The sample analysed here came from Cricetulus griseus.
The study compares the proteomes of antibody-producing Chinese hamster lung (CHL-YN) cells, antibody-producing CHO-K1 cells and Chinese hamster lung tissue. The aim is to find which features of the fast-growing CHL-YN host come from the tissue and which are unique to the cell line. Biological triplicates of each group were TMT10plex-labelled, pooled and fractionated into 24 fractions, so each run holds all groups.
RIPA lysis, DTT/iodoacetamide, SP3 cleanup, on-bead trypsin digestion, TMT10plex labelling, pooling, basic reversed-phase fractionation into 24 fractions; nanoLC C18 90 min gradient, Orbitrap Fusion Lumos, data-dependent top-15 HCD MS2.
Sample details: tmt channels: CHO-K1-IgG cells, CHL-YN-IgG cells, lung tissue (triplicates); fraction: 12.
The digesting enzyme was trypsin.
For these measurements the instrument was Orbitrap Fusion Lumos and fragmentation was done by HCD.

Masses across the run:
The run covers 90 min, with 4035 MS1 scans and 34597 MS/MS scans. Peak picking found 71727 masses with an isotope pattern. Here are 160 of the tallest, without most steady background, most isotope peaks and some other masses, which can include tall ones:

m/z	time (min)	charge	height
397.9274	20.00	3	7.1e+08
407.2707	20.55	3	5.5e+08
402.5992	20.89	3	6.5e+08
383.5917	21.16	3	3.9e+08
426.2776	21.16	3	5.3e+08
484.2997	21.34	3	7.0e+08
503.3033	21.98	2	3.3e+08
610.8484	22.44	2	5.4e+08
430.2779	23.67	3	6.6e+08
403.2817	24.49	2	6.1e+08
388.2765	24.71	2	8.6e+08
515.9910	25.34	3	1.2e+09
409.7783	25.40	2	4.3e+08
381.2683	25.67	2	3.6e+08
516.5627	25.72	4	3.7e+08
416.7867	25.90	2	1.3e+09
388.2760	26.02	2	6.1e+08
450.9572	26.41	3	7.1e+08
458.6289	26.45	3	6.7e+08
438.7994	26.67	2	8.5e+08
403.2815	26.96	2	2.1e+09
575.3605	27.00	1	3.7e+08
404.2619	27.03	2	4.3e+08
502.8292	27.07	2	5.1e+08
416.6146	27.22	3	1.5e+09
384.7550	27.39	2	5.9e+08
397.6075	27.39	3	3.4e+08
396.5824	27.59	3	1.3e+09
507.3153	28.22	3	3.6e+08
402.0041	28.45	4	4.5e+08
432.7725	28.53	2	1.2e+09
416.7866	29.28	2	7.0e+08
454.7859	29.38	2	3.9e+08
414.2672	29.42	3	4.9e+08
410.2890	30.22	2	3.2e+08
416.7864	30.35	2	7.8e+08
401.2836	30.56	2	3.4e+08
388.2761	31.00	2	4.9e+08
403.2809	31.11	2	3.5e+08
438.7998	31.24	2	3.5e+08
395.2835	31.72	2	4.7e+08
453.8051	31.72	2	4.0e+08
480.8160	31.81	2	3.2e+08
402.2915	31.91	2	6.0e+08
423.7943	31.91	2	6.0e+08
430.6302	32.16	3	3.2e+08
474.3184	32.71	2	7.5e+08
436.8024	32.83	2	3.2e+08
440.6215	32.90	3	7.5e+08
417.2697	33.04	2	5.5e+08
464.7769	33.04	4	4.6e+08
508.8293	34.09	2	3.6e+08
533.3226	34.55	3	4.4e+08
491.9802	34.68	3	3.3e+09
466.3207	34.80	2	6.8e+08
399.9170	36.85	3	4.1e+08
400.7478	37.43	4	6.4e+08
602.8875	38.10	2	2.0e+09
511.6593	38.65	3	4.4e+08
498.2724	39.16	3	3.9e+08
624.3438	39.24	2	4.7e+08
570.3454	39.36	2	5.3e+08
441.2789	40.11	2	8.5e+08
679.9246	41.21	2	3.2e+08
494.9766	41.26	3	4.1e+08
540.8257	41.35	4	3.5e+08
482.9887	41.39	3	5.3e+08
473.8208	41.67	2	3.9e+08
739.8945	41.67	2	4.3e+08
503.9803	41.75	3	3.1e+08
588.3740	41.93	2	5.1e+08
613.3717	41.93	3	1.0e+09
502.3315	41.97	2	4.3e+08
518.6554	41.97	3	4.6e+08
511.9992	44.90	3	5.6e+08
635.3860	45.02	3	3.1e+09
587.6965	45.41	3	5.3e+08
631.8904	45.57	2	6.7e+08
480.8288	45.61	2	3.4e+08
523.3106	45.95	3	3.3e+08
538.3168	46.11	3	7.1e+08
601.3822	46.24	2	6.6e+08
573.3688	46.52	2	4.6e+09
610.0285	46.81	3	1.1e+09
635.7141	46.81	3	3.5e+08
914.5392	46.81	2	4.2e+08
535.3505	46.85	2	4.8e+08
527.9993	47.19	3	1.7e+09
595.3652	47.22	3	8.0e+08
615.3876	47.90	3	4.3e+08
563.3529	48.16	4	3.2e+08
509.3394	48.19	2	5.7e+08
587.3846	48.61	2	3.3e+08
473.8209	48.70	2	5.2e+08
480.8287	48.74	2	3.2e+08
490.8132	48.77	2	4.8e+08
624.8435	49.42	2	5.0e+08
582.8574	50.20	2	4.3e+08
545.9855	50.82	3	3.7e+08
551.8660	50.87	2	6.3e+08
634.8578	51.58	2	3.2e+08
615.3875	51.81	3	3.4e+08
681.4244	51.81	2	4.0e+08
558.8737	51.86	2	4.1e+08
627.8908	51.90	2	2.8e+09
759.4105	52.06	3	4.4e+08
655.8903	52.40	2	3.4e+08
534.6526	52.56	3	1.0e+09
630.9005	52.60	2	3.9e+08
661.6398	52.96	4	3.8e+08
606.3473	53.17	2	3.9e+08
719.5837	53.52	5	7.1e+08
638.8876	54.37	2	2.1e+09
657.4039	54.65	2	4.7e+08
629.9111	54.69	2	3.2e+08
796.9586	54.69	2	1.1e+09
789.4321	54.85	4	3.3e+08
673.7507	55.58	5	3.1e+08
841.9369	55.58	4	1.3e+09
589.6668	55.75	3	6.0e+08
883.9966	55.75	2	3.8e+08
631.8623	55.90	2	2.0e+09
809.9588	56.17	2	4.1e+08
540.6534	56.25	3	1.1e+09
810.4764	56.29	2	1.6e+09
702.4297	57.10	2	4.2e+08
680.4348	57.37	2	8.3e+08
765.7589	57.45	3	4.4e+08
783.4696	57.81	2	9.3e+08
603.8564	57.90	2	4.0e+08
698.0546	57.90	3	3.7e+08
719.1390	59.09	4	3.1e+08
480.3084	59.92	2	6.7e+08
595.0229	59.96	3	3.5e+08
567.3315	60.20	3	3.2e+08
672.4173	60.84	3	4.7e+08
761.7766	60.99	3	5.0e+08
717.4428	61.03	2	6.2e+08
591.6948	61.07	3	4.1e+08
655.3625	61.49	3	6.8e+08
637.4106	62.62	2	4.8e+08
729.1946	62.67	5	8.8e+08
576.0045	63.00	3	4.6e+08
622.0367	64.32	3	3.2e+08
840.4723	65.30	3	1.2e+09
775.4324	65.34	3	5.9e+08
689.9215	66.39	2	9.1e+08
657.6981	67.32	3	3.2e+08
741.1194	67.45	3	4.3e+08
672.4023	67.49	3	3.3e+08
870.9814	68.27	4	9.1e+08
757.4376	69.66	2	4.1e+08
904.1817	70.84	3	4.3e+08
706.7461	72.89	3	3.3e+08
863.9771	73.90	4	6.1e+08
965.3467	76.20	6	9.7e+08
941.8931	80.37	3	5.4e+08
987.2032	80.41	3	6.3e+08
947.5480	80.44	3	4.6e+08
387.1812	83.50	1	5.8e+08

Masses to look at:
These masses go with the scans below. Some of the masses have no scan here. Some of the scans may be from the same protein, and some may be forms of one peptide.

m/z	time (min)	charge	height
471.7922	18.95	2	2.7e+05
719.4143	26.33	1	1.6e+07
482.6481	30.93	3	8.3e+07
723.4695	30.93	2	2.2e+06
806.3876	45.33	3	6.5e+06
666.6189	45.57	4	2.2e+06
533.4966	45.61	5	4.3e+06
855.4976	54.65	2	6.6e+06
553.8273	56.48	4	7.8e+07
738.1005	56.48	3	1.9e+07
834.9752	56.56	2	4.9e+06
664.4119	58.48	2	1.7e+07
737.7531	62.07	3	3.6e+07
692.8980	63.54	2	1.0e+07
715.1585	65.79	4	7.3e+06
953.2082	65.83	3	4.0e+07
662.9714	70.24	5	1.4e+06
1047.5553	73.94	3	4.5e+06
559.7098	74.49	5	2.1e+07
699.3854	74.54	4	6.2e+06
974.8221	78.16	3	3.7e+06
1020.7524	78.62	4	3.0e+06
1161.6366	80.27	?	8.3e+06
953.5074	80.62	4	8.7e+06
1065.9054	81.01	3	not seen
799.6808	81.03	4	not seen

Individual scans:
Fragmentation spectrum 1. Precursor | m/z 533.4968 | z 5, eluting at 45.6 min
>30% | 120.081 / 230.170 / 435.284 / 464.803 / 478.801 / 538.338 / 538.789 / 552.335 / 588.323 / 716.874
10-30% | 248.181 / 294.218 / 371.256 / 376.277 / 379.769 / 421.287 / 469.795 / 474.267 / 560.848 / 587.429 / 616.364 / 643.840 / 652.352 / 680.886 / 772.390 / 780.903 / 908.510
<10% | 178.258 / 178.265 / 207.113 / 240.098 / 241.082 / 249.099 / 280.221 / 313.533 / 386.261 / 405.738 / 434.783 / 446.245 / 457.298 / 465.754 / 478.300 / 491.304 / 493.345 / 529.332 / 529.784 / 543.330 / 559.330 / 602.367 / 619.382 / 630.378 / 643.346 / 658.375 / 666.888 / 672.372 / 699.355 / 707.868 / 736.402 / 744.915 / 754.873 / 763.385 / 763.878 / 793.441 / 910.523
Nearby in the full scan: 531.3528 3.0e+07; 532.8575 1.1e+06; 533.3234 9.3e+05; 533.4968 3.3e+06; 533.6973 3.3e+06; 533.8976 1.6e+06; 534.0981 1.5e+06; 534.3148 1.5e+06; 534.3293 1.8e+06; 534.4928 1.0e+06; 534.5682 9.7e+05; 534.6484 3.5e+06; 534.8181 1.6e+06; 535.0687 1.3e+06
Peak identities:
376.277  y1
491.304  y2
405.738  y4^2
474.267  y5^2
538.789  y6^2
588.323  y7^2
652.352  y8^2
716.874  y9^2
780.903  y10^2
587.429  b1
294.218  b1^2
371.256  b3^2
435.284  b4^2
478.801  b5^2
552.335  b6^2
616.364  b7^2
680.886  b8^2
744.915  b9^2
630.378  y3-17
793.441  y4-17
465.754  y5-17^2
529.784  y6-18^2
643.346  y8-18^2
643.840  y8-17^2
707.868  y9-18^2
772.390  y10-17^2
469.795  b5-18^2
543.330  b6-18^2
672.372  b8-17^2
736.402  b9-17^2
120.081  imm. F
230.170  cleaved tag
Putative peptide: (tmt)-K(tmt)PGQSFQEQVEHYRDK(tmt)
Conf.: very high

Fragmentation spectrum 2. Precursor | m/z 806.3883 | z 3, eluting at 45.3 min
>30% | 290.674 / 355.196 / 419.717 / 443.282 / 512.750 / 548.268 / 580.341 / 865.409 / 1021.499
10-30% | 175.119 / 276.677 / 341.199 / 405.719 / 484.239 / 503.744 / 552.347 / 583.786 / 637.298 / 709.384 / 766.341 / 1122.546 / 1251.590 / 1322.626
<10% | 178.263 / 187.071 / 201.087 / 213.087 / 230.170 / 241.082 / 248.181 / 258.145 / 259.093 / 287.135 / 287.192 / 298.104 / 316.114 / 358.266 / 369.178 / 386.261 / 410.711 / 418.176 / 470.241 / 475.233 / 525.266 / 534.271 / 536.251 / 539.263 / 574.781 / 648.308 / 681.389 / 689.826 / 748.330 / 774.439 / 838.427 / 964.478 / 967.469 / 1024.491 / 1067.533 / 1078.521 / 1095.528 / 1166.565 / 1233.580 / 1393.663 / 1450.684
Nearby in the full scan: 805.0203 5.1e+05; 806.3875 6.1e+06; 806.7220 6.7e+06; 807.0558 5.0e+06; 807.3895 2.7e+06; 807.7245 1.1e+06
Peak identities:
175.119  y1
536.251  y4
637.298  y5
766.341  y6
865.409  y7
964.478  y8
1021.499  y9
1122.546  y10
1251.590  y11
1322.626  y12
1393.663  y13
1450.684  y14
287.192  b1
386.261  b2
443.282  b3
580.341  b4
290.674  b4^2
709.384  b5
355.196  b5^2
838.427  b6
419.717  b6^2
967.469  b7
484.239  b7^2
1024.491  b8
512.750  b8^2
1095.528  b9
548.268  b9^2
1166.565  b10
583.786  b10^2
648.308  b11^2
287.135  y2-17
418.176  y3-17
748.330  y6-18
1233.580  y11-18
410.711  b6-18^2
475.233  b7-18^2
503.744  b8-18^2
539.263  b9-18^2
574.781  b10-18^2
689.826  b12-18^2
358.266  a2
552.347  a4
681.389  a5
1067.533  a9
187.071  int EG
201.087  int AE
241.082  int EE-18
258.145  int TGV
259.093  int EE
298.104  int EEG-18
316.114  int EEG
230.170  cleaved tag
Putative peptide: (tmt)-GVGHEEEGAAETGVVETTMER
Conf.: very high

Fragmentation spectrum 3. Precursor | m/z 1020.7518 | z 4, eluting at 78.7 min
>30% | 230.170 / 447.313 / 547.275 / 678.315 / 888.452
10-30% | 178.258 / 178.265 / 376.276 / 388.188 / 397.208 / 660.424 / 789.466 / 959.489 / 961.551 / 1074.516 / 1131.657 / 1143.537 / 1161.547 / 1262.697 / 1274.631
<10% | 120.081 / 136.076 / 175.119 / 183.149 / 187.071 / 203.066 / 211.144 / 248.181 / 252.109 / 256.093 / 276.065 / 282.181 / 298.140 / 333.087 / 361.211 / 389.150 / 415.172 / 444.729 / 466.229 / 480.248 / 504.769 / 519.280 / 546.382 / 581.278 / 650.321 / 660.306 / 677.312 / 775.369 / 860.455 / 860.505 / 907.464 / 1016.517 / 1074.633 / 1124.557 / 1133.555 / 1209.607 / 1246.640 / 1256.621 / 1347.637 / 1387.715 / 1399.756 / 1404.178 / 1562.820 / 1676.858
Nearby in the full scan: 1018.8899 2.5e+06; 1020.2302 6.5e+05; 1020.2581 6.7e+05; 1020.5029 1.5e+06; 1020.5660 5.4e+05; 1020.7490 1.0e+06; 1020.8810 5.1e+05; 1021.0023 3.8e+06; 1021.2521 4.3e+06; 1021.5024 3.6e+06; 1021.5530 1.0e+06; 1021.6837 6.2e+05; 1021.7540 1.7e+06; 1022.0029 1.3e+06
Peak identities:
376.276  y1
447.313  y2
546.382  y3
660.424  y4
789.466  y5
860.505  y6
961.551  y7
1074.633  y8
1131.657  y9
1262.697  y10
1399.756  y11
1562.820  y12
1676.858  y13
907.464  y14^2
1016.517  y16^2
1124.557  y18^2
1209.607  y20^2
361.211  b1
547.275  b3
678.315  b4
775.369  b5
888.452  b6
959.489  b7
1074.516  b8
1161.547  b9
1274.631  b10
1387.715  b11
660.306  b4-18
1143.537  b9-18
1256.621  b10-18
519.280  a3
650.321  a4
860.455  a6
1133.555  a9
1246.640  a10
183.149  int PL-28
187.071  int GE
203.066  int DS
211.144  int PL
252.109  int HN
276.065  int C(cam)D
282.181  int PLA
333.087  int C(cam)DG
389.150  int LC(cam)D
397.208  int PLAD
415.172  int HNY
120.081  imm. F
136.076  imm. Y
230.170  cleaved tag
Putative peptide: (tmt)-MGEMPLADSILC(cam)DGLTDAFHNYHMGITAENVAK(tmt)
Conf.: very high

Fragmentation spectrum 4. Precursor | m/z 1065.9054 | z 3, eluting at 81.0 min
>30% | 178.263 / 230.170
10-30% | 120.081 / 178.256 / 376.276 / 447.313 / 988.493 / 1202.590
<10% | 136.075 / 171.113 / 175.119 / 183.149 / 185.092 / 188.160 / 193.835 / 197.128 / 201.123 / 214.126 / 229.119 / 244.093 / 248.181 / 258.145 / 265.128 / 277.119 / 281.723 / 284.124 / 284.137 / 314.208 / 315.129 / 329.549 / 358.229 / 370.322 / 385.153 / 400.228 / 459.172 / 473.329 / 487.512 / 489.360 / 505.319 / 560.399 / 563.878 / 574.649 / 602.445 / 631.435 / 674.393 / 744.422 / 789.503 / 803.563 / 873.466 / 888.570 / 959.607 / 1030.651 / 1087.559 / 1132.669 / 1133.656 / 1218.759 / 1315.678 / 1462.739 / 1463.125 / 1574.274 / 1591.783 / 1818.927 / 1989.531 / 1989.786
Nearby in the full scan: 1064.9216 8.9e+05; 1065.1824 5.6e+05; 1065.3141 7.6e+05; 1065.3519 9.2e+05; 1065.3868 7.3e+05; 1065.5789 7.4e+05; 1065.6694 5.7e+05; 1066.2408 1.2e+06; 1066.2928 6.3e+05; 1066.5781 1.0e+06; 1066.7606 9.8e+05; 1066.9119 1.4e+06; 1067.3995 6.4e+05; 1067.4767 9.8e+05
Peak identities:
376.276  y1
447.313  y2
560.399  y3
631.435  y4
789.503  y6
888.570  y7
959.607  y8
1030.651  y9
358.229  b2
744.422  b5
873.466  b6
988.493  b7
1087.559  b8
1202.590  b9
1315.678  b10
1462.739  b11
1591.783  b12
1818.927  b14
258.145  int AVS
315.129  int NEA
459.172  int EDVD
120.081  imm. F
230.170  cleaved tag
Putative peptide: (tmt)-AGWSLEDVDLFEINEAFAAVSAAIAK(tmt)
Conf.: very high

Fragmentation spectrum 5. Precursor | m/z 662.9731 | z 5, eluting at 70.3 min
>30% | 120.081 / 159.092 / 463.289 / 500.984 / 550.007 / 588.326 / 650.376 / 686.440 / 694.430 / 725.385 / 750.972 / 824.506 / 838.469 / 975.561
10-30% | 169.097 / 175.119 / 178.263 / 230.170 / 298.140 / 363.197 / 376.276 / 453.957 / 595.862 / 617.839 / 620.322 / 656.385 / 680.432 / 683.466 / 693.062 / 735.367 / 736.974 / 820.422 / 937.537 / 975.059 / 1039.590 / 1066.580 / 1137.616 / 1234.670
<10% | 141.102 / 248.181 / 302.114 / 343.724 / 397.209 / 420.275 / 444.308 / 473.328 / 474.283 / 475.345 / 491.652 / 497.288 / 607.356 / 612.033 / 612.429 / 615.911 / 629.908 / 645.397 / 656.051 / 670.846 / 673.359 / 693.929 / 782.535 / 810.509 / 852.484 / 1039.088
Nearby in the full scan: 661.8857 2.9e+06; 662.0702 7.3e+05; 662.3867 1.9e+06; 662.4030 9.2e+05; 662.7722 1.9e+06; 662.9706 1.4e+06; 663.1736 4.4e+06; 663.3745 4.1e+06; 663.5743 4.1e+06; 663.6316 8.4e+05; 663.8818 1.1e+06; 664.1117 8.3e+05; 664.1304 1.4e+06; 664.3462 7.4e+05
Peak identities:
175.119  y1
474.283  y3
588.326  y4
725.385  y5
363.197  y5^2
838.469  y6
937.537  y7
1066.580  y8
1137.616  y9
1234.670  y10
617.839  y10^2
629.908  b5^2
420.275  b5^3
694.430  b6^2
463.289  b6^3
750.972  b7^2
500.984  b7^3
824.506  b8^2
550.007  b8^3
612.033  b9^3
975.059  b10^2
650.376  b10^3
1039.088  b11^2
693.062  b11^3
673.359  y11-17^2
141.102  int PA-28
169.097  int PA
298.140  int PAE
302.114  int WD
397.209  int PAEV
120.081  imm. F
159.092  imm. W
230.170  cleaved tag
975.561  b10^2 iso1
1039.590  b11^2 iso1
Putative peptide: (tmt)-K(tmt)K(tmt)ENAEIFWDQPAEVLHNWIR
Conf.: very high

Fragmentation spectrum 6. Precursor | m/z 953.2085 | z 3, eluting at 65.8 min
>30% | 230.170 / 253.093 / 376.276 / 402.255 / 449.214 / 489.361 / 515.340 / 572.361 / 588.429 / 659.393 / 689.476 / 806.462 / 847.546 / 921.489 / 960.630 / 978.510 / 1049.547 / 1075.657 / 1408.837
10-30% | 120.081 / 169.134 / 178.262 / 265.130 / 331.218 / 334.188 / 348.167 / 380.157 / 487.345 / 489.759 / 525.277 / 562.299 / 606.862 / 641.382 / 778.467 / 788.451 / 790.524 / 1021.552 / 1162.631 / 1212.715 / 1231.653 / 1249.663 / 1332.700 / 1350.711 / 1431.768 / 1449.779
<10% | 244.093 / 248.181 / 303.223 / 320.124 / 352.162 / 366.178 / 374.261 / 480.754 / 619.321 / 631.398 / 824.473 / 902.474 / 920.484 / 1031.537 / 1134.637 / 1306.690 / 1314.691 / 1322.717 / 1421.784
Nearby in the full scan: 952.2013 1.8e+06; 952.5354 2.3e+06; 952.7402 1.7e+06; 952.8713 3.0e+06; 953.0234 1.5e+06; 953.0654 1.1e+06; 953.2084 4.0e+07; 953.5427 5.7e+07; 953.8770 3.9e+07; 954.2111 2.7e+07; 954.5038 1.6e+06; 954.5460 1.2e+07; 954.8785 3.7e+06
Peak identities:
376.276  y1
489.361  y2
588.429  y3
689.476  y4
790.524  y5
847.546  y6
960.630  y7
1075.657  y8
1212.715  y9
606.862  y9^2
1408.837  y11
331.218  b1
402.255  b2
515.340  b3
572.361  b4
659.393  b5
806.462  b6
921.489  b7
978.510  b8
1049.547  b9
1162.631  b10
1249.663  b11
1350.711  b12
1449.779  b13
1134.637  y20-18^2
641.382  b5-18
788.451  b6-18
1031.537  b9-18
1231.653  b11-18
1332.700  b12-18
1431.768  b13-18
303.223  a1
374.261  a2
487.345  a3
631.398  a5
778.467  a6
1021.552  a9
1322.717  a12
1421.784  a13
244.093  int N(deam)GA
253.093  int HD
320.124  int FN(deam)G
334.188  int PVH
352.162  int VHD
366.178  int HDL
449.214  int PVHD
562.299  int PVHDL
619.321  int PVHDLG
120.081  imm. F
230.170  cleaved tag
Putative peptide: (tmt)-TAIGSFN(deam)GALSTVPVHDLGTTVIK(tmt)
Conf.: very high

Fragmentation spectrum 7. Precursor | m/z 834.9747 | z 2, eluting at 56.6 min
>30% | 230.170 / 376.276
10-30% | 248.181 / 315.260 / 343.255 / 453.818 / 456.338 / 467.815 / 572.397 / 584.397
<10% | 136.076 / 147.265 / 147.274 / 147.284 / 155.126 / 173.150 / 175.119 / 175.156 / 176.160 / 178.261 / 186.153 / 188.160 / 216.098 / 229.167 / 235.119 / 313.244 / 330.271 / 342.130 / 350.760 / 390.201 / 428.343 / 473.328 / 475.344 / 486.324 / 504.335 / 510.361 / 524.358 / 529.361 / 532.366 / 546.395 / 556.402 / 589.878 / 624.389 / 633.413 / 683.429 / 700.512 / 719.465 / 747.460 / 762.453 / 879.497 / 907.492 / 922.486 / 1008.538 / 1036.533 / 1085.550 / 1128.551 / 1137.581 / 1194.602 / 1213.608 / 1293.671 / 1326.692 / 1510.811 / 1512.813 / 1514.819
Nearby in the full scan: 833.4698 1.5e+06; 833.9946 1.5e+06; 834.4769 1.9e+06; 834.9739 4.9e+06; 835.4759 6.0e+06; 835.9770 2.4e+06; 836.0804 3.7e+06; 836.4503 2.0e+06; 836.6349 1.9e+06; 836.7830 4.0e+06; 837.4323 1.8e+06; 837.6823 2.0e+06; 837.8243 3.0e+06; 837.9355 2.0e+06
Peak identities:
376.276  y1
475.344  y2
532.366  y3
633.413  y4
762.453  y5
922.486  y6
1085.550  y7
1213.608  y8
1326.692  y9
343.255  b1
456.338  b2
584.397  b3
747.460  b4
907.492  b5
1036.533  b6
1137.581  b7
1194.602  b8
1293.671  b9
315.260  a1
428.343  a2
556.402  a3
719.465  a4
879.497  a5
1008.538  a6
136.076  imm. Y
230.170  cleaved tag
Putative peptide: (tmt)-LLQYC(cam)ETGVK(tmt)
Conf.: very high

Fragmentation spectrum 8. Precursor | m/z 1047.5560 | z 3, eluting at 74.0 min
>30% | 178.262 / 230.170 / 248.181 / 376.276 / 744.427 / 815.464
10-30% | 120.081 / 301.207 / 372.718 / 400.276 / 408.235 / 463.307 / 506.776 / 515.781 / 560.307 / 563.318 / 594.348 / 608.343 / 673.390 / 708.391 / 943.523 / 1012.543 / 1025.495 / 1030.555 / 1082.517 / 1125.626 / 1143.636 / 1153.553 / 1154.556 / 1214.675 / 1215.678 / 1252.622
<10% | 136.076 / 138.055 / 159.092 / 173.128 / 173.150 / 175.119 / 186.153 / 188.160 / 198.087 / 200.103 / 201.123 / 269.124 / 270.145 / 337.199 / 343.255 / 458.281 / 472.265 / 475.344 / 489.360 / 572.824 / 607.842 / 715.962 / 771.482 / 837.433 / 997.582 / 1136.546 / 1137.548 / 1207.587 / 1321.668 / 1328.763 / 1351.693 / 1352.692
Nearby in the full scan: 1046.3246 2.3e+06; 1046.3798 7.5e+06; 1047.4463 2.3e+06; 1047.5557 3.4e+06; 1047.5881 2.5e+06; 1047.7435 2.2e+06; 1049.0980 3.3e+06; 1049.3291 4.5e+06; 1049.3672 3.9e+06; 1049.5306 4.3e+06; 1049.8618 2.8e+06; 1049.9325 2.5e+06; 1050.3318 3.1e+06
Peak identities:
376.276  y1
463.307  y2
594.348  y3
708.391  y4
837.433  y5
1025.495  y7
1082.517  y8
1153.553  y9
1252.622  y10
1351.693  y11
301.207  b1
400.276  b2
560.307  b3
673.390  b4
744.427  b5
815.464  b6
943.523  b7
1030.555  b8
1143.636  b9
1214.675  b10
1012.543  b8-18
1125.626  b9-18
173.128  int SI-28
200.103  int AQ
201.123  int SI
230.170  cleaved tag
1154.556  y9 iso1
1215.678  b10 iso1
1352.692  y11 iso1
Putative peptide: (tmt)-AVC(cam)LAAQSIAIGDSSIVVAGGMENMSK(tmt) at M+3
Conf.: very high

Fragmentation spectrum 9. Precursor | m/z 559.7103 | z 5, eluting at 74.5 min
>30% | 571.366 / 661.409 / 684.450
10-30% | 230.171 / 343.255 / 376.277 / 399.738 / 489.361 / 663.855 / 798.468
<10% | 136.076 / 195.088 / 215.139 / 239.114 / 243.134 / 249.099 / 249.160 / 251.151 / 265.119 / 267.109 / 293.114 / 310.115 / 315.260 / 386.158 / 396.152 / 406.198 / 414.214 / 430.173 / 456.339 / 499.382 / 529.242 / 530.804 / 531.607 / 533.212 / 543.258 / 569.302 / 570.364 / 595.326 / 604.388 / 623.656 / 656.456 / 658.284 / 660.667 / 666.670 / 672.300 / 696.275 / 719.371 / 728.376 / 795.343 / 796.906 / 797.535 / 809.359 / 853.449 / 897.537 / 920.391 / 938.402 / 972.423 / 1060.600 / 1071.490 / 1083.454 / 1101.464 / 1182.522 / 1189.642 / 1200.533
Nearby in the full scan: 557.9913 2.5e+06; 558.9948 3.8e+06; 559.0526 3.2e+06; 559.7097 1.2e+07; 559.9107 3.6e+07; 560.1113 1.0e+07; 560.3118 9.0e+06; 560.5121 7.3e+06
Peak identities:
376.277  y1
489.361  y2
604.388  y3
661.409  y4
798.468  y5
399.738  y5^2
897.537  y6
1060.600  y7
530.804  y7^2
1189.642  y8
595.326  y8^2
663.855  y9^2
728.376  y10^2
796.906  y11^2
531.607  y11^3
853.449  y12^2
569.302  y12^3
623.656  y13^3
666.670  y14^3
343.255  b1
456.339  b2
571.366  b3
684.450  b4
797.535  b5
719.371  y10-18^2
315.260  a1
656.456  a4
195.088  int HG
215.139  int LE-28
239.114  int HE-28
243.134  int LE
249.099  int HE-18
251.151  int IH
265.119  int EY-28
267.109  int HE
293.114  int EY
310.115  int HGD
396.152  int EHE
406.198  int LEY
414.214  int YIH
430.173  int HEY
529.242  int HEYV
533.212  int HEHE
543.258  int EYIH
136.076  imm. Y
230.171  cleaved tag
Putative peptide: (tmt)-ILDILEYIHEHEYVHGDIK(tmt)
Conf.: very high

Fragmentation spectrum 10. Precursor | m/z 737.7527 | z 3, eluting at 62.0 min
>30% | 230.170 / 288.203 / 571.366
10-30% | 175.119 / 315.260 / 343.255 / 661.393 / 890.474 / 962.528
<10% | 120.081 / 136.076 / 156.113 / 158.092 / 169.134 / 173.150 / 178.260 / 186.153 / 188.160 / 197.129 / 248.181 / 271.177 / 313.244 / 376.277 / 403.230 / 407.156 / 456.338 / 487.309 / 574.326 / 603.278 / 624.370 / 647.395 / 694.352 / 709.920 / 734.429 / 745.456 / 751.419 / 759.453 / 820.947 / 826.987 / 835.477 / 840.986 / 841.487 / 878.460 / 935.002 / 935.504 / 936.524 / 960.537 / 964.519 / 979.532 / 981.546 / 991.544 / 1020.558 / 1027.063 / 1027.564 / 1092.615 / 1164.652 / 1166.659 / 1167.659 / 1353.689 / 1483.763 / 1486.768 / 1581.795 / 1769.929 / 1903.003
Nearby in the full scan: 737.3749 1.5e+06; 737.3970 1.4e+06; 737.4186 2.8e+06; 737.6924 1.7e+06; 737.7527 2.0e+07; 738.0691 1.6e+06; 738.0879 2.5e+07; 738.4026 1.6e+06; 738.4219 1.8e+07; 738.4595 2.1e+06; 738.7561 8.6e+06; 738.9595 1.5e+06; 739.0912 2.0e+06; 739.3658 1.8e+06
Peak identities:
175.119  y1
288.203  y2
403.230  y3
694.352  y5
890.474  y7
624.370  y8^2
820.947  y11^2
878.460  y12^2
935.002  y13^2
343.255  b1
456.338  b2
571.366  b3
734.429  b4
835.477  b5
964.519  b6
661.393  b7^2
709.920  b8^2
759.453  b9^2
840.986  b10^2
962.528  b12^2
158.092  y1-17
271.177  y2-17
315.260  a1
936.524  a6
169.134  int PV-28
197.129  int PV
407.156  int YQD
487.309  int EK(tmt)
603.278  int PVYQD
751.419  int YTEK(tmt)
136.076  imm. Y
230.170  cleaved tag
841.487  b10^2 iso1
935.504  y13^2 iso1
Putative peptide: (tmt)-LLDYTEK(tmt)PVYQDLR
Conf.: very high

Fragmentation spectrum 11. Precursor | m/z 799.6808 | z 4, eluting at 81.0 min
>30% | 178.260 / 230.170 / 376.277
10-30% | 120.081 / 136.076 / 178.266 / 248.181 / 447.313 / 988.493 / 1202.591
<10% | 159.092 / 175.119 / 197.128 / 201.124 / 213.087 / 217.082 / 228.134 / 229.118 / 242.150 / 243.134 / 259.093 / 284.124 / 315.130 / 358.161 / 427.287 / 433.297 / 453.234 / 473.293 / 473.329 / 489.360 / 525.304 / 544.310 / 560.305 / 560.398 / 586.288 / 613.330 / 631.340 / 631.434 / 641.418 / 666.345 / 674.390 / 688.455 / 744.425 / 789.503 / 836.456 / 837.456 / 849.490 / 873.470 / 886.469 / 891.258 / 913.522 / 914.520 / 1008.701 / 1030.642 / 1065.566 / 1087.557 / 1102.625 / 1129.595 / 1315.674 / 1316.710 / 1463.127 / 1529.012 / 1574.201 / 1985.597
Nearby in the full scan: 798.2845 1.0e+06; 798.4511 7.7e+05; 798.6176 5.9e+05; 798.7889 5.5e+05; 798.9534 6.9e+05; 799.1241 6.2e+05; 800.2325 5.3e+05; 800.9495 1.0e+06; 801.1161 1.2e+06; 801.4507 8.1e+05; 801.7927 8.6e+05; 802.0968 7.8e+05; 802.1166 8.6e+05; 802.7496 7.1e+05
Same neutral mass as scan 4, in a different charge state and at about the same time. The peaks in common include scan 4's b9, b10, y1, y2, y3, y4, y6 and y9.
Peak identities:
376.277  y1
447.313  y2
560.398  y3
631.434  y4
789.503  y6
1030.642  y9
544.310  b3
631.340  b4
744.425  b5
873.470  b6
988.493  b7
1087.557  b8
1202.591  b9
1315.674  b10
613.330  b4-18
242.150  int AAV
315.130  int NEA
358.161  int LED
120.081  imm. F
159.092  imm. W
230.170  cleaved tag
Putative peptide: (tmt)-AGWSLEDVDLFEINEAFAAVSAAIAK(tmt)
Conf.: very high

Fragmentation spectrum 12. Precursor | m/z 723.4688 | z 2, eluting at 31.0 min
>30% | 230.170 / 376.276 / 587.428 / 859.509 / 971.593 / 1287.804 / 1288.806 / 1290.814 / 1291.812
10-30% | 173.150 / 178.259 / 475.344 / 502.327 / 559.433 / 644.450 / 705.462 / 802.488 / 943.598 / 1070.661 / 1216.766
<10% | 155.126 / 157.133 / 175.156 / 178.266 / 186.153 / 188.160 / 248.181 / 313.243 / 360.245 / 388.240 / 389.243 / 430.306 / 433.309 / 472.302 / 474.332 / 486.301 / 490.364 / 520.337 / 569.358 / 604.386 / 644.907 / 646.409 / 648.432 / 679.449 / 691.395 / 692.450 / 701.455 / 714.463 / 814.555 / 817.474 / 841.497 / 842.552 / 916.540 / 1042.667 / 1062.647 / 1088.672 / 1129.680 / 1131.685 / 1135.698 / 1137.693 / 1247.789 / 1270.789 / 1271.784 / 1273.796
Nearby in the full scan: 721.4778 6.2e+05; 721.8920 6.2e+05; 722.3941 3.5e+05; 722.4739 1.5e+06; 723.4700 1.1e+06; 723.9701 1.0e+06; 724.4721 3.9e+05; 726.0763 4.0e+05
Peak identities:
376.276  y1
475.344  y2
604.386  y3
802.488  y5
859.509  y6
587.428  b1
644.450  b2
842.552  b4
971.593  b5
486.301  b5^2
1070.661  b6
841.497  y6-18
559.433  a1
814.555  a4
943.598  a5
1042.667  a6
714.463  precursor-18^2
230.170  cleaved tag
Putative peptide: (tmt)-K(tmt)GPTEVK(tmt)
Conf.: high

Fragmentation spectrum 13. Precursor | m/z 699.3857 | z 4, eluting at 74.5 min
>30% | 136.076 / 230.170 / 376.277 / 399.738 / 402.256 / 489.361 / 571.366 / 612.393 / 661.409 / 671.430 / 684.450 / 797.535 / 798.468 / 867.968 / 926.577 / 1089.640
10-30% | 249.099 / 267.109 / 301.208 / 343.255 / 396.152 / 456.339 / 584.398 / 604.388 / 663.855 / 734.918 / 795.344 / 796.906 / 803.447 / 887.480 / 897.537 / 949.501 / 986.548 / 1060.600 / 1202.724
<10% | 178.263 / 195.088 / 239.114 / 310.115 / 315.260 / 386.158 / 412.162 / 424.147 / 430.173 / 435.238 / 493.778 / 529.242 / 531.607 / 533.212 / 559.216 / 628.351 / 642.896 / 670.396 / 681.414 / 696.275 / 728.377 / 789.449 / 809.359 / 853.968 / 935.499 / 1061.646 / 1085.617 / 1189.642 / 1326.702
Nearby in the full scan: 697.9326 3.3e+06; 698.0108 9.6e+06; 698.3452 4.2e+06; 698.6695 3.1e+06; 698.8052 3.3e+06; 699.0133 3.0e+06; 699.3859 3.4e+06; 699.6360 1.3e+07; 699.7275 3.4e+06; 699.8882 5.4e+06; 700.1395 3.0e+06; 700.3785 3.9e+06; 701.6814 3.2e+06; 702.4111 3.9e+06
Same neutral mass as scan 9, at another charge and at about the same time. The peaks in common include scan 9's y5^2, y6, y7, y8, y9^2, y10^2, y11^2 and y11^3.
Peak identities:
376.277  y1
489.361  y2
604.388  y3
661.409  y4
798.468  y5
399.738  y5^2
897.537  y6
1060.600  y7
1189.642  y8
1326.702  y9
663.855  y9^2
728.377  y10^2
796.906  y11^2
531.607  y11^3
343.255  b1
456.339  b2
571.366  b3
684.450  b4
797.535  b5
926.577  b6
1089.640  b7
1202.724  b8
670.396  b9^2
734.918  b10^2
803.447  b11^2
867.968  b12^2
949.501  b13^2
315.260  a1
1061.646  a7
195.088  int HG
239.114  int HE-28
249.099  int HE-18
267.109  int HE
310.115  int HGD
396.152  int EHE
412.162  int HEY-18
430.173  int HEY
529.242  int HEYV
533.212  int HEHE
559.216  int EHEY
136.076  imm. Y
230.170  cleaved tag
Putative peptide: (tmt)-ILDILEYIHEHEYVHGDIK(tmt)
Conf.: very high

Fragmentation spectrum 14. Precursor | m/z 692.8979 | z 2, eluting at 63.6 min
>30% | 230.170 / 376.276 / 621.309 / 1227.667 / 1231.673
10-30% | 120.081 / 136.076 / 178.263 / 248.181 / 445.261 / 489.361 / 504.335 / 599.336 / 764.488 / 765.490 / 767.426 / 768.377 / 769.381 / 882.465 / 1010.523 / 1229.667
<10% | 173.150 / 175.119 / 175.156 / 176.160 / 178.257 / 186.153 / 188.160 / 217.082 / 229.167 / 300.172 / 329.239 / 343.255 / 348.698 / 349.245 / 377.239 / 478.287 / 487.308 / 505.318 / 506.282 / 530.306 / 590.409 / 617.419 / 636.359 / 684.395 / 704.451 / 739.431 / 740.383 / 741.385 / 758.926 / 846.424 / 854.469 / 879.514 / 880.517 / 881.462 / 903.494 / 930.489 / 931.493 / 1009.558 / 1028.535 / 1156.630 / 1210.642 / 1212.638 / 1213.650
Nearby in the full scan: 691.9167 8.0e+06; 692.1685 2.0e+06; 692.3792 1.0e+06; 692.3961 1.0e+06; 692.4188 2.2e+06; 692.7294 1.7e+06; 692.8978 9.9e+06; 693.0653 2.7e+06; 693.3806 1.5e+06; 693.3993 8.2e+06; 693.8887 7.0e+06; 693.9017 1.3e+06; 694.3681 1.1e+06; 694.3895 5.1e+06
Peak identities:
376.276  y1
504.335  y2
617.419  y3
764.488  y4
879.514  y5
377.239  b1
506.282  b2
621.309  b3
768.377  b4
881.462  b5
487.308  y2-17
349.245  a1
478.287  a2
740.383  a4
120.081  imm. F
230.170  cleaved tag
Putative peptide: (tmt)-FEDFIQK(tmt)
Conf.: very high

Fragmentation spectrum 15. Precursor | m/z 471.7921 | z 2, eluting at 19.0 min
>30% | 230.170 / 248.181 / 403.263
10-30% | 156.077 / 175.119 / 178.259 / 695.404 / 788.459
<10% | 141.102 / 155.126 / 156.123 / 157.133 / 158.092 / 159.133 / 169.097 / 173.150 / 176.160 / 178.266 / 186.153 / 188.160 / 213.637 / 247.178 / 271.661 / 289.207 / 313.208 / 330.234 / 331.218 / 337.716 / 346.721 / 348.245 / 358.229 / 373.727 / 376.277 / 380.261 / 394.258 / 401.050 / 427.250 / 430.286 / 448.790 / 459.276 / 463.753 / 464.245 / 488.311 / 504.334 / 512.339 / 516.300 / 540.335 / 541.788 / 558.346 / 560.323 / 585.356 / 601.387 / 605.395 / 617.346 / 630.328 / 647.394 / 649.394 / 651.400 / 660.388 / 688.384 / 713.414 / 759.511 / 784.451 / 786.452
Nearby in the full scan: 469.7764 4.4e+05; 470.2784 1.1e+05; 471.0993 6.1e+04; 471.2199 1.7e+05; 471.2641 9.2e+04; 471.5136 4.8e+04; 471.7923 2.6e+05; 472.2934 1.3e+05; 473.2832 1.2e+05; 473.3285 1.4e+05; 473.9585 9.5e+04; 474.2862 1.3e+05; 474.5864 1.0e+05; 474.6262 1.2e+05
Peak identities: none
Putative peptide: none found

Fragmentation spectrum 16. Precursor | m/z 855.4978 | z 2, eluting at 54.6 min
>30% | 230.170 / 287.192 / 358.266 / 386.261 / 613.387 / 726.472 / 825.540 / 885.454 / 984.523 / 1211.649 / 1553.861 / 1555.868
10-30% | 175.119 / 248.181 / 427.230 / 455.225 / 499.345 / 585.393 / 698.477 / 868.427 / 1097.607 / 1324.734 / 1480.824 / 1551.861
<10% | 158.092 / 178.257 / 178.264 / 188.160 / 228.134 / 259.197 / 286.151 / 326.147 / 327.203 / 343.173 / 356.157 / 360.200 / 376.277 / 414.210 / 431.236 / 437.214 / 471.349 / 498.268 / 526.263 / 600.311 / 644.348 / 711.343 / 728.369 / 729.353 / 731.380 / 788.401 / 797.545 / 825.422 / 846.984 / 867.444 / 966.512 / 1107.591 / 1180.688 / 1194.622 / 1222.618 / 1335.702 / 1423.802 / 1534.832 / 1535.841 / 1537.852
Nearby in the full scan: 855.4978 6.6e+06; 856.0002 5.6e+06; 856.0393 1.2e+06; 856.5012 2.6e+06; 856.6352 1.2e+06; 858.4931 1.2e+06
Peak identities:
175.119  y1
360.200  y3
431.236  y4
644.348  y7
731.380  y8
788.401  y9
885.454  y10
984.523  y11
1097.607  y12
1211.649  y13
1324.734  y14
1423.802  y15
287.192  b1
386.261  b2
499.345  b3
613.387  b4
726.472  b5
825.540  b6
1180.688  b11
158.092  y1-17
286.151  y2-17
343.173  y3-17
414.210  y4-17
867.444  y10-18
868.427  y10-17
966.512  y11-18
1194.622  y13-17
259.197  a1
358.266  a2
471.349  a3
585.393  a4
698.477  a5
797.545  a6
846.984  precursor-17^2
228.134  int IN
327.203  int VIN
356.157  int PGSGG
455.225  int PGSGGV
230.170  cleaved tag
Putative peptide: (tmt)-GVINIVPGSGGVAGQR
Conf.: very high

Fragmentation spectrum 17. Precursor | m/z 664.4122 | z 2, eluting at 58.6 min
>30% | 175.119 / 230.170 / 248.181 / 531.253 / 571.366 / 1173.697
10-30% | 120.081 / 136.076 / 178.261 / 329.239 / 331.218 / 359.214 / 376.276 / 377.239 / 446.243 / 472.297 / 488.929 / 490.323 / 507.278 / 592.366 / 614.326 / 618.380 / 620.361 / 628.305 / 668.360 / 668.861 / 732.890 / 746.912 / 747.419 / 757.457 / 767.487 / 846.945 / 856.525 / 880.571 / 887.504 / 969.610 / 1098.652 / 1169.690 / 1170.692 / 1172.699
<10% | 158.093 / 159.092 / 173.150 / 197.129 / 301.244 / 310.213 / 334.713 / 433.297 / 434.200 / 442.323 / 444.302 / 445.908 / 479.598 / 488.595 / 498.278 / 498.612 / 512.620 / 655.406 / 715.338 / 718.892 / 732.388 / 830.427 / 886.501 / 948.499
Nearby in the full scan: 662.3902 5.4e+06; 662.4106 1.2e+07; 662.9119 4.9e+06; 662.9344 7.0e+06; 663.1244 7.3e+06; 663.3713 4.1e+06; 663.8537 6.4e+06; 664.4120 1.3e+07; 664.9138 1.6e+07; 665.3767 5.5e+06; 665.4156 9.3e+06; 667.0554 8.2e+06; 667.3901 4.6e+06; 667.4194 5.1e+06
Peak identities:
175.119  y1
757.457  y7
856.525  y8
969.610  y9
359.214  b1
472.297  b2
571.366  b3
767.487  b5
880.571  b6
158.093  y1-17
331.218  a1
444.302  a2
655.406  precursor-18^2
310.213  int IVP
230.170  cleaved tag
Putative peptide: (tmt)-EIVPVLVSSR
Conf.: very high

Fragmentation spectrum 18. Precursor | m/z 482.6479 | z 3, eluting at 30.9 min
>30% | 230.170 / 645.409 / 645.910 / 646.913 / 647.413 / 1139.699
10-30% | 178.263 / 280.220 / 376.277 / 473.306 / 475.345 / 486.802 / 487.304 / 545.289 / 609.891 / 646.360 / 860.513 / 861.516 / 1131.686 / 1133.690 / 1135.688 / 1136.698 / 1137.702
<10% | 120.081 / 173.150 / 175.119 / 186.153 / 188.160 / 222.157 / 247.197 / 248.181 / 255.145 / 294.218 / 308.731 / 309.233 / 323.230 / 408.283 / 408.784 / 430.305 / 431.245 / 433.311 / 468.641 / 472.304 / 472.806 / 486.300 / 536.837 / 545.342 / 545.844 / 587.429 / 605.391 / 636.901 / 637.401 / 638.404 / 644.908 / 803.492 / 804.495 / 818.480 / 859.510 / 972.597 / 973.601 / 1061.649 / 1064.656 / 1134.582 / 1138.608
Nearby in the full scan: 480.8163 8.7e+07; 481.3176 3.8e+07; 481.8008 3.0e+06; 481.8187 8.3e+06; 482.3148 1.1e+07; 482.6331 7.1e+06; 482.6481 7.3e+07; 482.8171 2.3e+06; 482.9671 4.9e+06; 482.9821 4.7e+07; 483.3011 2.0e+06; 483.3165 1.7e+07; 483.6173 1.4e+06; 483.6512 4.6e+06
The same neutral mass as scan 12, at another charge and at about the same time. The peaks in common include scan 12's b1, b5^2, y1, y2 and y6.
Peak identities:
376.277  y1
475.345  y2
859.510  y6
587.429  b1
294.218  b1^2
486.300  b5^2
230.170  cleaved tag
Putative peptide: (tmt)-K(tmt)GPTEVK(tmt)
Conf.: high

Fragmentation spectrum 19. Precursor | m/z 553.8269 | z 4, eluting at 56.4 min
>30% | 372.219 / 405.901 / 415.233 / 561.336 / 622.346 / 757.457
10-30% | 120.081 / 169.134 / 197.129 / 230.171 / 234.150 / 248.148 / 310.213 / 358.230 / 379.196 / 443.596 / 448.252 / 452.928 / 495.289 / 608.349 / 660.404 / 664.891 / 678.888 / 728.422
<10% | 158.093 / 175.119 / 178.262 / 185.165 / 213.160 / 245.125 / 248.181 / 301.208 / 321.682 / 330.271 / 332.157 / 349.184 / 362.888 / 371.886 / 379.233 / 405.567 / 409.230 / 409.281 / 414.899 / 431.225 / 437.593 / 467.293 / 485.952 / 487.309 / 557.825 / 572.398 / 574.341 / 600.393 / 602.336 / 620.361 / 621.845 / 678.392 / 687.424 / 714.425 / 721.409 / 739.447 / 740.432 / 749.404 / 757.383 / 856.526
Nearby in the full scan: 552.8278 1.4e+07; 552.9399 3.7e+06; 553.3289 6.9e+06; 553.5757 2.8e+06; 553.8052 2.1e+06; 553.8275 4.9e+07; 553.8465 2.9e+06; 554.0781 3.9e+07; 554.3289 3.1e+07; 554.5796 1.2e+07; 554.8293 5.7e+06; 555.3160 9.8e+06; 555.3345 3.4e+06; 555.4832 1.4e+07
Against scan 17, this peptide measures about 884.47 Da heavier. The peaks in common include that scan's y1, y7 and y8.
Peak identities:
175.119  y1
349.184  y3
448.252  y4
561.336  y5
660.404  y6
757.457  y7
379.233  y7^2
856.526  y8
301.208  b1
358.230  b2
495.289  b3
248.148  b3^2
321.682  b4^2
757.383  b5
379.196  b5^2
557.825  b6^2
372.219  b6^3
622.346  b7^2
415.233  b7^3
678.888  b8^2
452.928  b8^3
728.422  b9^2
485.952  b9^3
158.093  y1-17
245.125  y2-17
332.157  y3-17
431.225  y4-17
739.447  y7-18
740.432  y7-17
467.293  a3
169.134  int VP-28
185.165  int IV-28
197.129  int VP
213.160  int IV
310.213  int IVP
409.281  int IVPV
487.309  int K(tmt)E
600.393  int K(tmt)EI
602.336  int DK(tmt)E
620.361  int FDK(tmt)
749.404  int FDK(tmt)E
120.081  imm. F
230.171  cleaved tag
Putative peptide: (tmt)-AGHFDK(tmt)EIVPVLVSSR
Conf.: very high

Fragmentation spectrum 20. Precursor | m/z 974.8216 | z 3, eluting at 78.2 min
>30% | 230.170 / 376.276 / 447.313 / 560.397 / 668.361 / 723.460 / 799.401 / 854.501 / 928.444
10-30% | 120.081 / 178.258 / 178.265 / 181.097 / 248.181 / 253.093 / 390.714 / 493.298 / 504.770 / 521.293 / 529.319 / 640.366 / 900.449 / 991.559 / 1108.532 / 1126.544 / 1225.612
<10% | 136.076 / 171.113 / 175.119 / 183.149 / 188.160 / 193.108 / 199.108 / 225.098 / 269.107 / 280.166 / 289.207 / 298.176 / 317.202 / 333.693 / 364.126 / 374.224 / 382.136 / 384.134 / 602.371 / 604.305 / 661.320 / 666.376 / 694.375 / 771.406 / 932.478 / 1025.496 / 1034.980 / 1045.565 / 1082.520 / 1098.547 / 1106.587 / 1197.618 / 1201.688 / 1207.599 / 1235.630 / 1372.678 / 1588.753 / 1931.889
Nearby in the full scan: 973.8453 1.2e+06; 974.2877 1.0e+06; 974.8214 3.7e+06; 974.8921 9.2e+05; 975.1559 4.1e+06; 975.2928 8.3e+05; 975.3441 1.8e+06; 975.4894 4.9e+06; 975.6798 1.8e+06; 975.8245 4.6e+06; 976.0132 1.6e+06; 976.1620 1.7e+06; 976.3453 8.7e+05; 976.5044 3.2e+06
Peak identities:
376.276  y1
447.313  y2
560.397  y3
723.460  y4
854.501  y5
991.559  y6
1106.587  y7
1235.630  y8
317.202  b1
374.224  b2
521.293  b3
668.361  b4
799.401  b5
928.444  b6
1025.496  b7
1126.544  b8
1225.612  b9
1372.678  b10
1588.753  b12
1931.889  b15
1034.980  b16^2
1108.532  b8-18
1207.599  b9-18
289.207  a1
493.298  a3
640.366  a4
771.406  a5
900.449  a6
1098.547  a8
1197.618  a9
171.113  int PT-28
181.097  int PT-18
199.108  int PT
225.098  int DH-28
253.093  int DH
269.107  int HM
280.166  int PTV-18
298.176  int PTV
364.126  int EDH-18
382.136  int EDH
384.134  int DHM
661.320  int PTVFTD
120.081  imm. F
136.076  imm. Y
230.170  cleaved tag
Putative peptide: (tmt)-SGFFMEPTVFTDVEDHMYLAK(tmt)
Conf.: very high

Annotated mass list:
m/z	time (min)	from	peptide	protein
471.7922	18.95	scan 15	unknown	-
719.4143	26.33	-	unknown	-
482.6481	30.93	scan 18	(tmt)-K(tmt)GPTEVK(tmt)	Acetyl-CoA acetyltransferase, cytosolic (G3HGP4)
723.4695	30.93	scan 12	(tmt)-K(tmt)GPTEVK(tmt)	Acetyl-CoA acetyltransferase, cytosolic (G3HGP4)
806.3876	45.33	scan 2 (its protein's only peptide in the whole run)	(tmt)-GVGHEEEGAAETGVVETTMER	Interferon-inducible GTPase 1-like protein (A0A061ICJ7) (rests on one peptide)
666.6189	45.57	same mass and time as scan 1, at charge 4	(tmt)-K(tmt)PGQSFQEQVEHYRDK(tmt)	U2surp
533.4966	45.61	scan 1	(tmt)-K(tmt)PGQSFQEQVEHYRDK(tmt)	U2surp
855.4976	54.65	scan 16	(tmt)-GVINIVPGSGGVAGQR	Aldh1l2
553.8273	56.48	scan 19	(tmt)-AGHFDK(tmt)EIVPVLVSSR	Acetyl-CoA acetyltransferase, cytosolic (G3HGP4)
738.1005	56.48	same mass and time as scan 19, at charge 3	(tmt)-AGHFDK(tmt)EIVPVLVSSR	Acetyl-CoA acetyltransferase, cytosolic (G3HGP4)
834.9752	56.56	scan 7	(tmt)-LLQYC(cam)ETGVK(tmt)	Aldh1l2
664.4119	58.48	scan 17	(tmt)-EIVPVLVSSR	Acetyl-CoA acetyltransferase, cytosolic (G3HGP4)
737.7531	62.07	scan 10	(tmt)-LLDYTEK(tmt)PVYQDLR	Vrk1
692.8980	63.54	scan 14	(tmt)-FEDFIQK(tmt)	Aldh1l2
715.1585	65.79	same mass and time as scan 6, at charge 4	(tmt)-TAIGSFN(deam)GALSTVPVHDLGTTVIK(tmt)	Acetyl-CoA acetyltransferase, cytosolic (G3HGP4)
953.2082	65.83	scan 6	(tmt)-TAIGSFN(deam)GALSTVPVHDLGTTVIK(tmt)	Acetyl-CoA acetyltransferase, cytosolic (G3HGP4)
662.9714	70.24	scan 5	(tmt)-K(tmt)K(tmt)ENAEIFWDQPAEVLHNWIR	Aldh1l2
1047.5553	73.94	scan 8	(tmt)-AVC(cam)LAAQSIAIGDSSIVVAGGMENMSK(tmt) at M+3	Acetyl-CoA acetyltransferase, cytosolic (G3HGP4)
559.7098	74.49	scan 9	(tmt)-ILDILEYIHEHEYVHGDIK(tmt)	Vrk1
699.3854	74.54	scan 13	(tmt)-ILDILEYIHEHEYVHGDIK(tmt)	Vrk1
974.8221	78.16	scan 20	(tmt)-SGFFMEPTVFTDVEDHMYLAK(tmt)	Aldh1l2
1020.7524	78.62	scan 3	(tmt)-MGEMPLADSILC(cam)DGLTDAFHNYHMGITAENVAK(tmt)	Acetyl-CoA acetyltransferase, cytosolic (G3HGP4)
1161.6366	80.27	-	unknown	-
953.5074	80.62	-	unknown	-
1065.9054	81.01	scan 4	(tmt)-AGWSLEDVDLFEINEAFAAVSAAIAK(tmt)	Acetyl-CoA acetyltransferase, cytosolic (G3HGP4)
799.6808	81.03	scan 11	(tmt)-AGWSLEDVDLFEINEAFAAVSAAIAK(tmt)	Acetyl-CoA acetyltransferase, cytosolic (G3HGP4)

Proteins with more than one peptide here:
- Scans 3, 4, 6, 8, 11, 12, 17, 18 and 19: 7 peptides of Acetyl-CoA acetyltransferase, cytosolic (LOC100760000, G3HGP4). These scans cover residues 16-39, 98-124, 137-169, 195-217 and 308-333 of its 397 residues.
- Scans 5, 7, 14, 16 and 20: 5 peptides of 10-formyltetrahydrofolate dehydrogenase (Aldh1l2, A0A9J7J4M4). These scans cover residues 227-247, 405-411, 642-657, 779-788 and 803-823 of its 923 residues.
- Scans 9, 10 and 13: 2 peptides of Serine/threonine-protein kinase VRK1 (Vrk1, A0A8C2M2U9). These scans cover residues 161-179 and 308-321 of its 443 residues.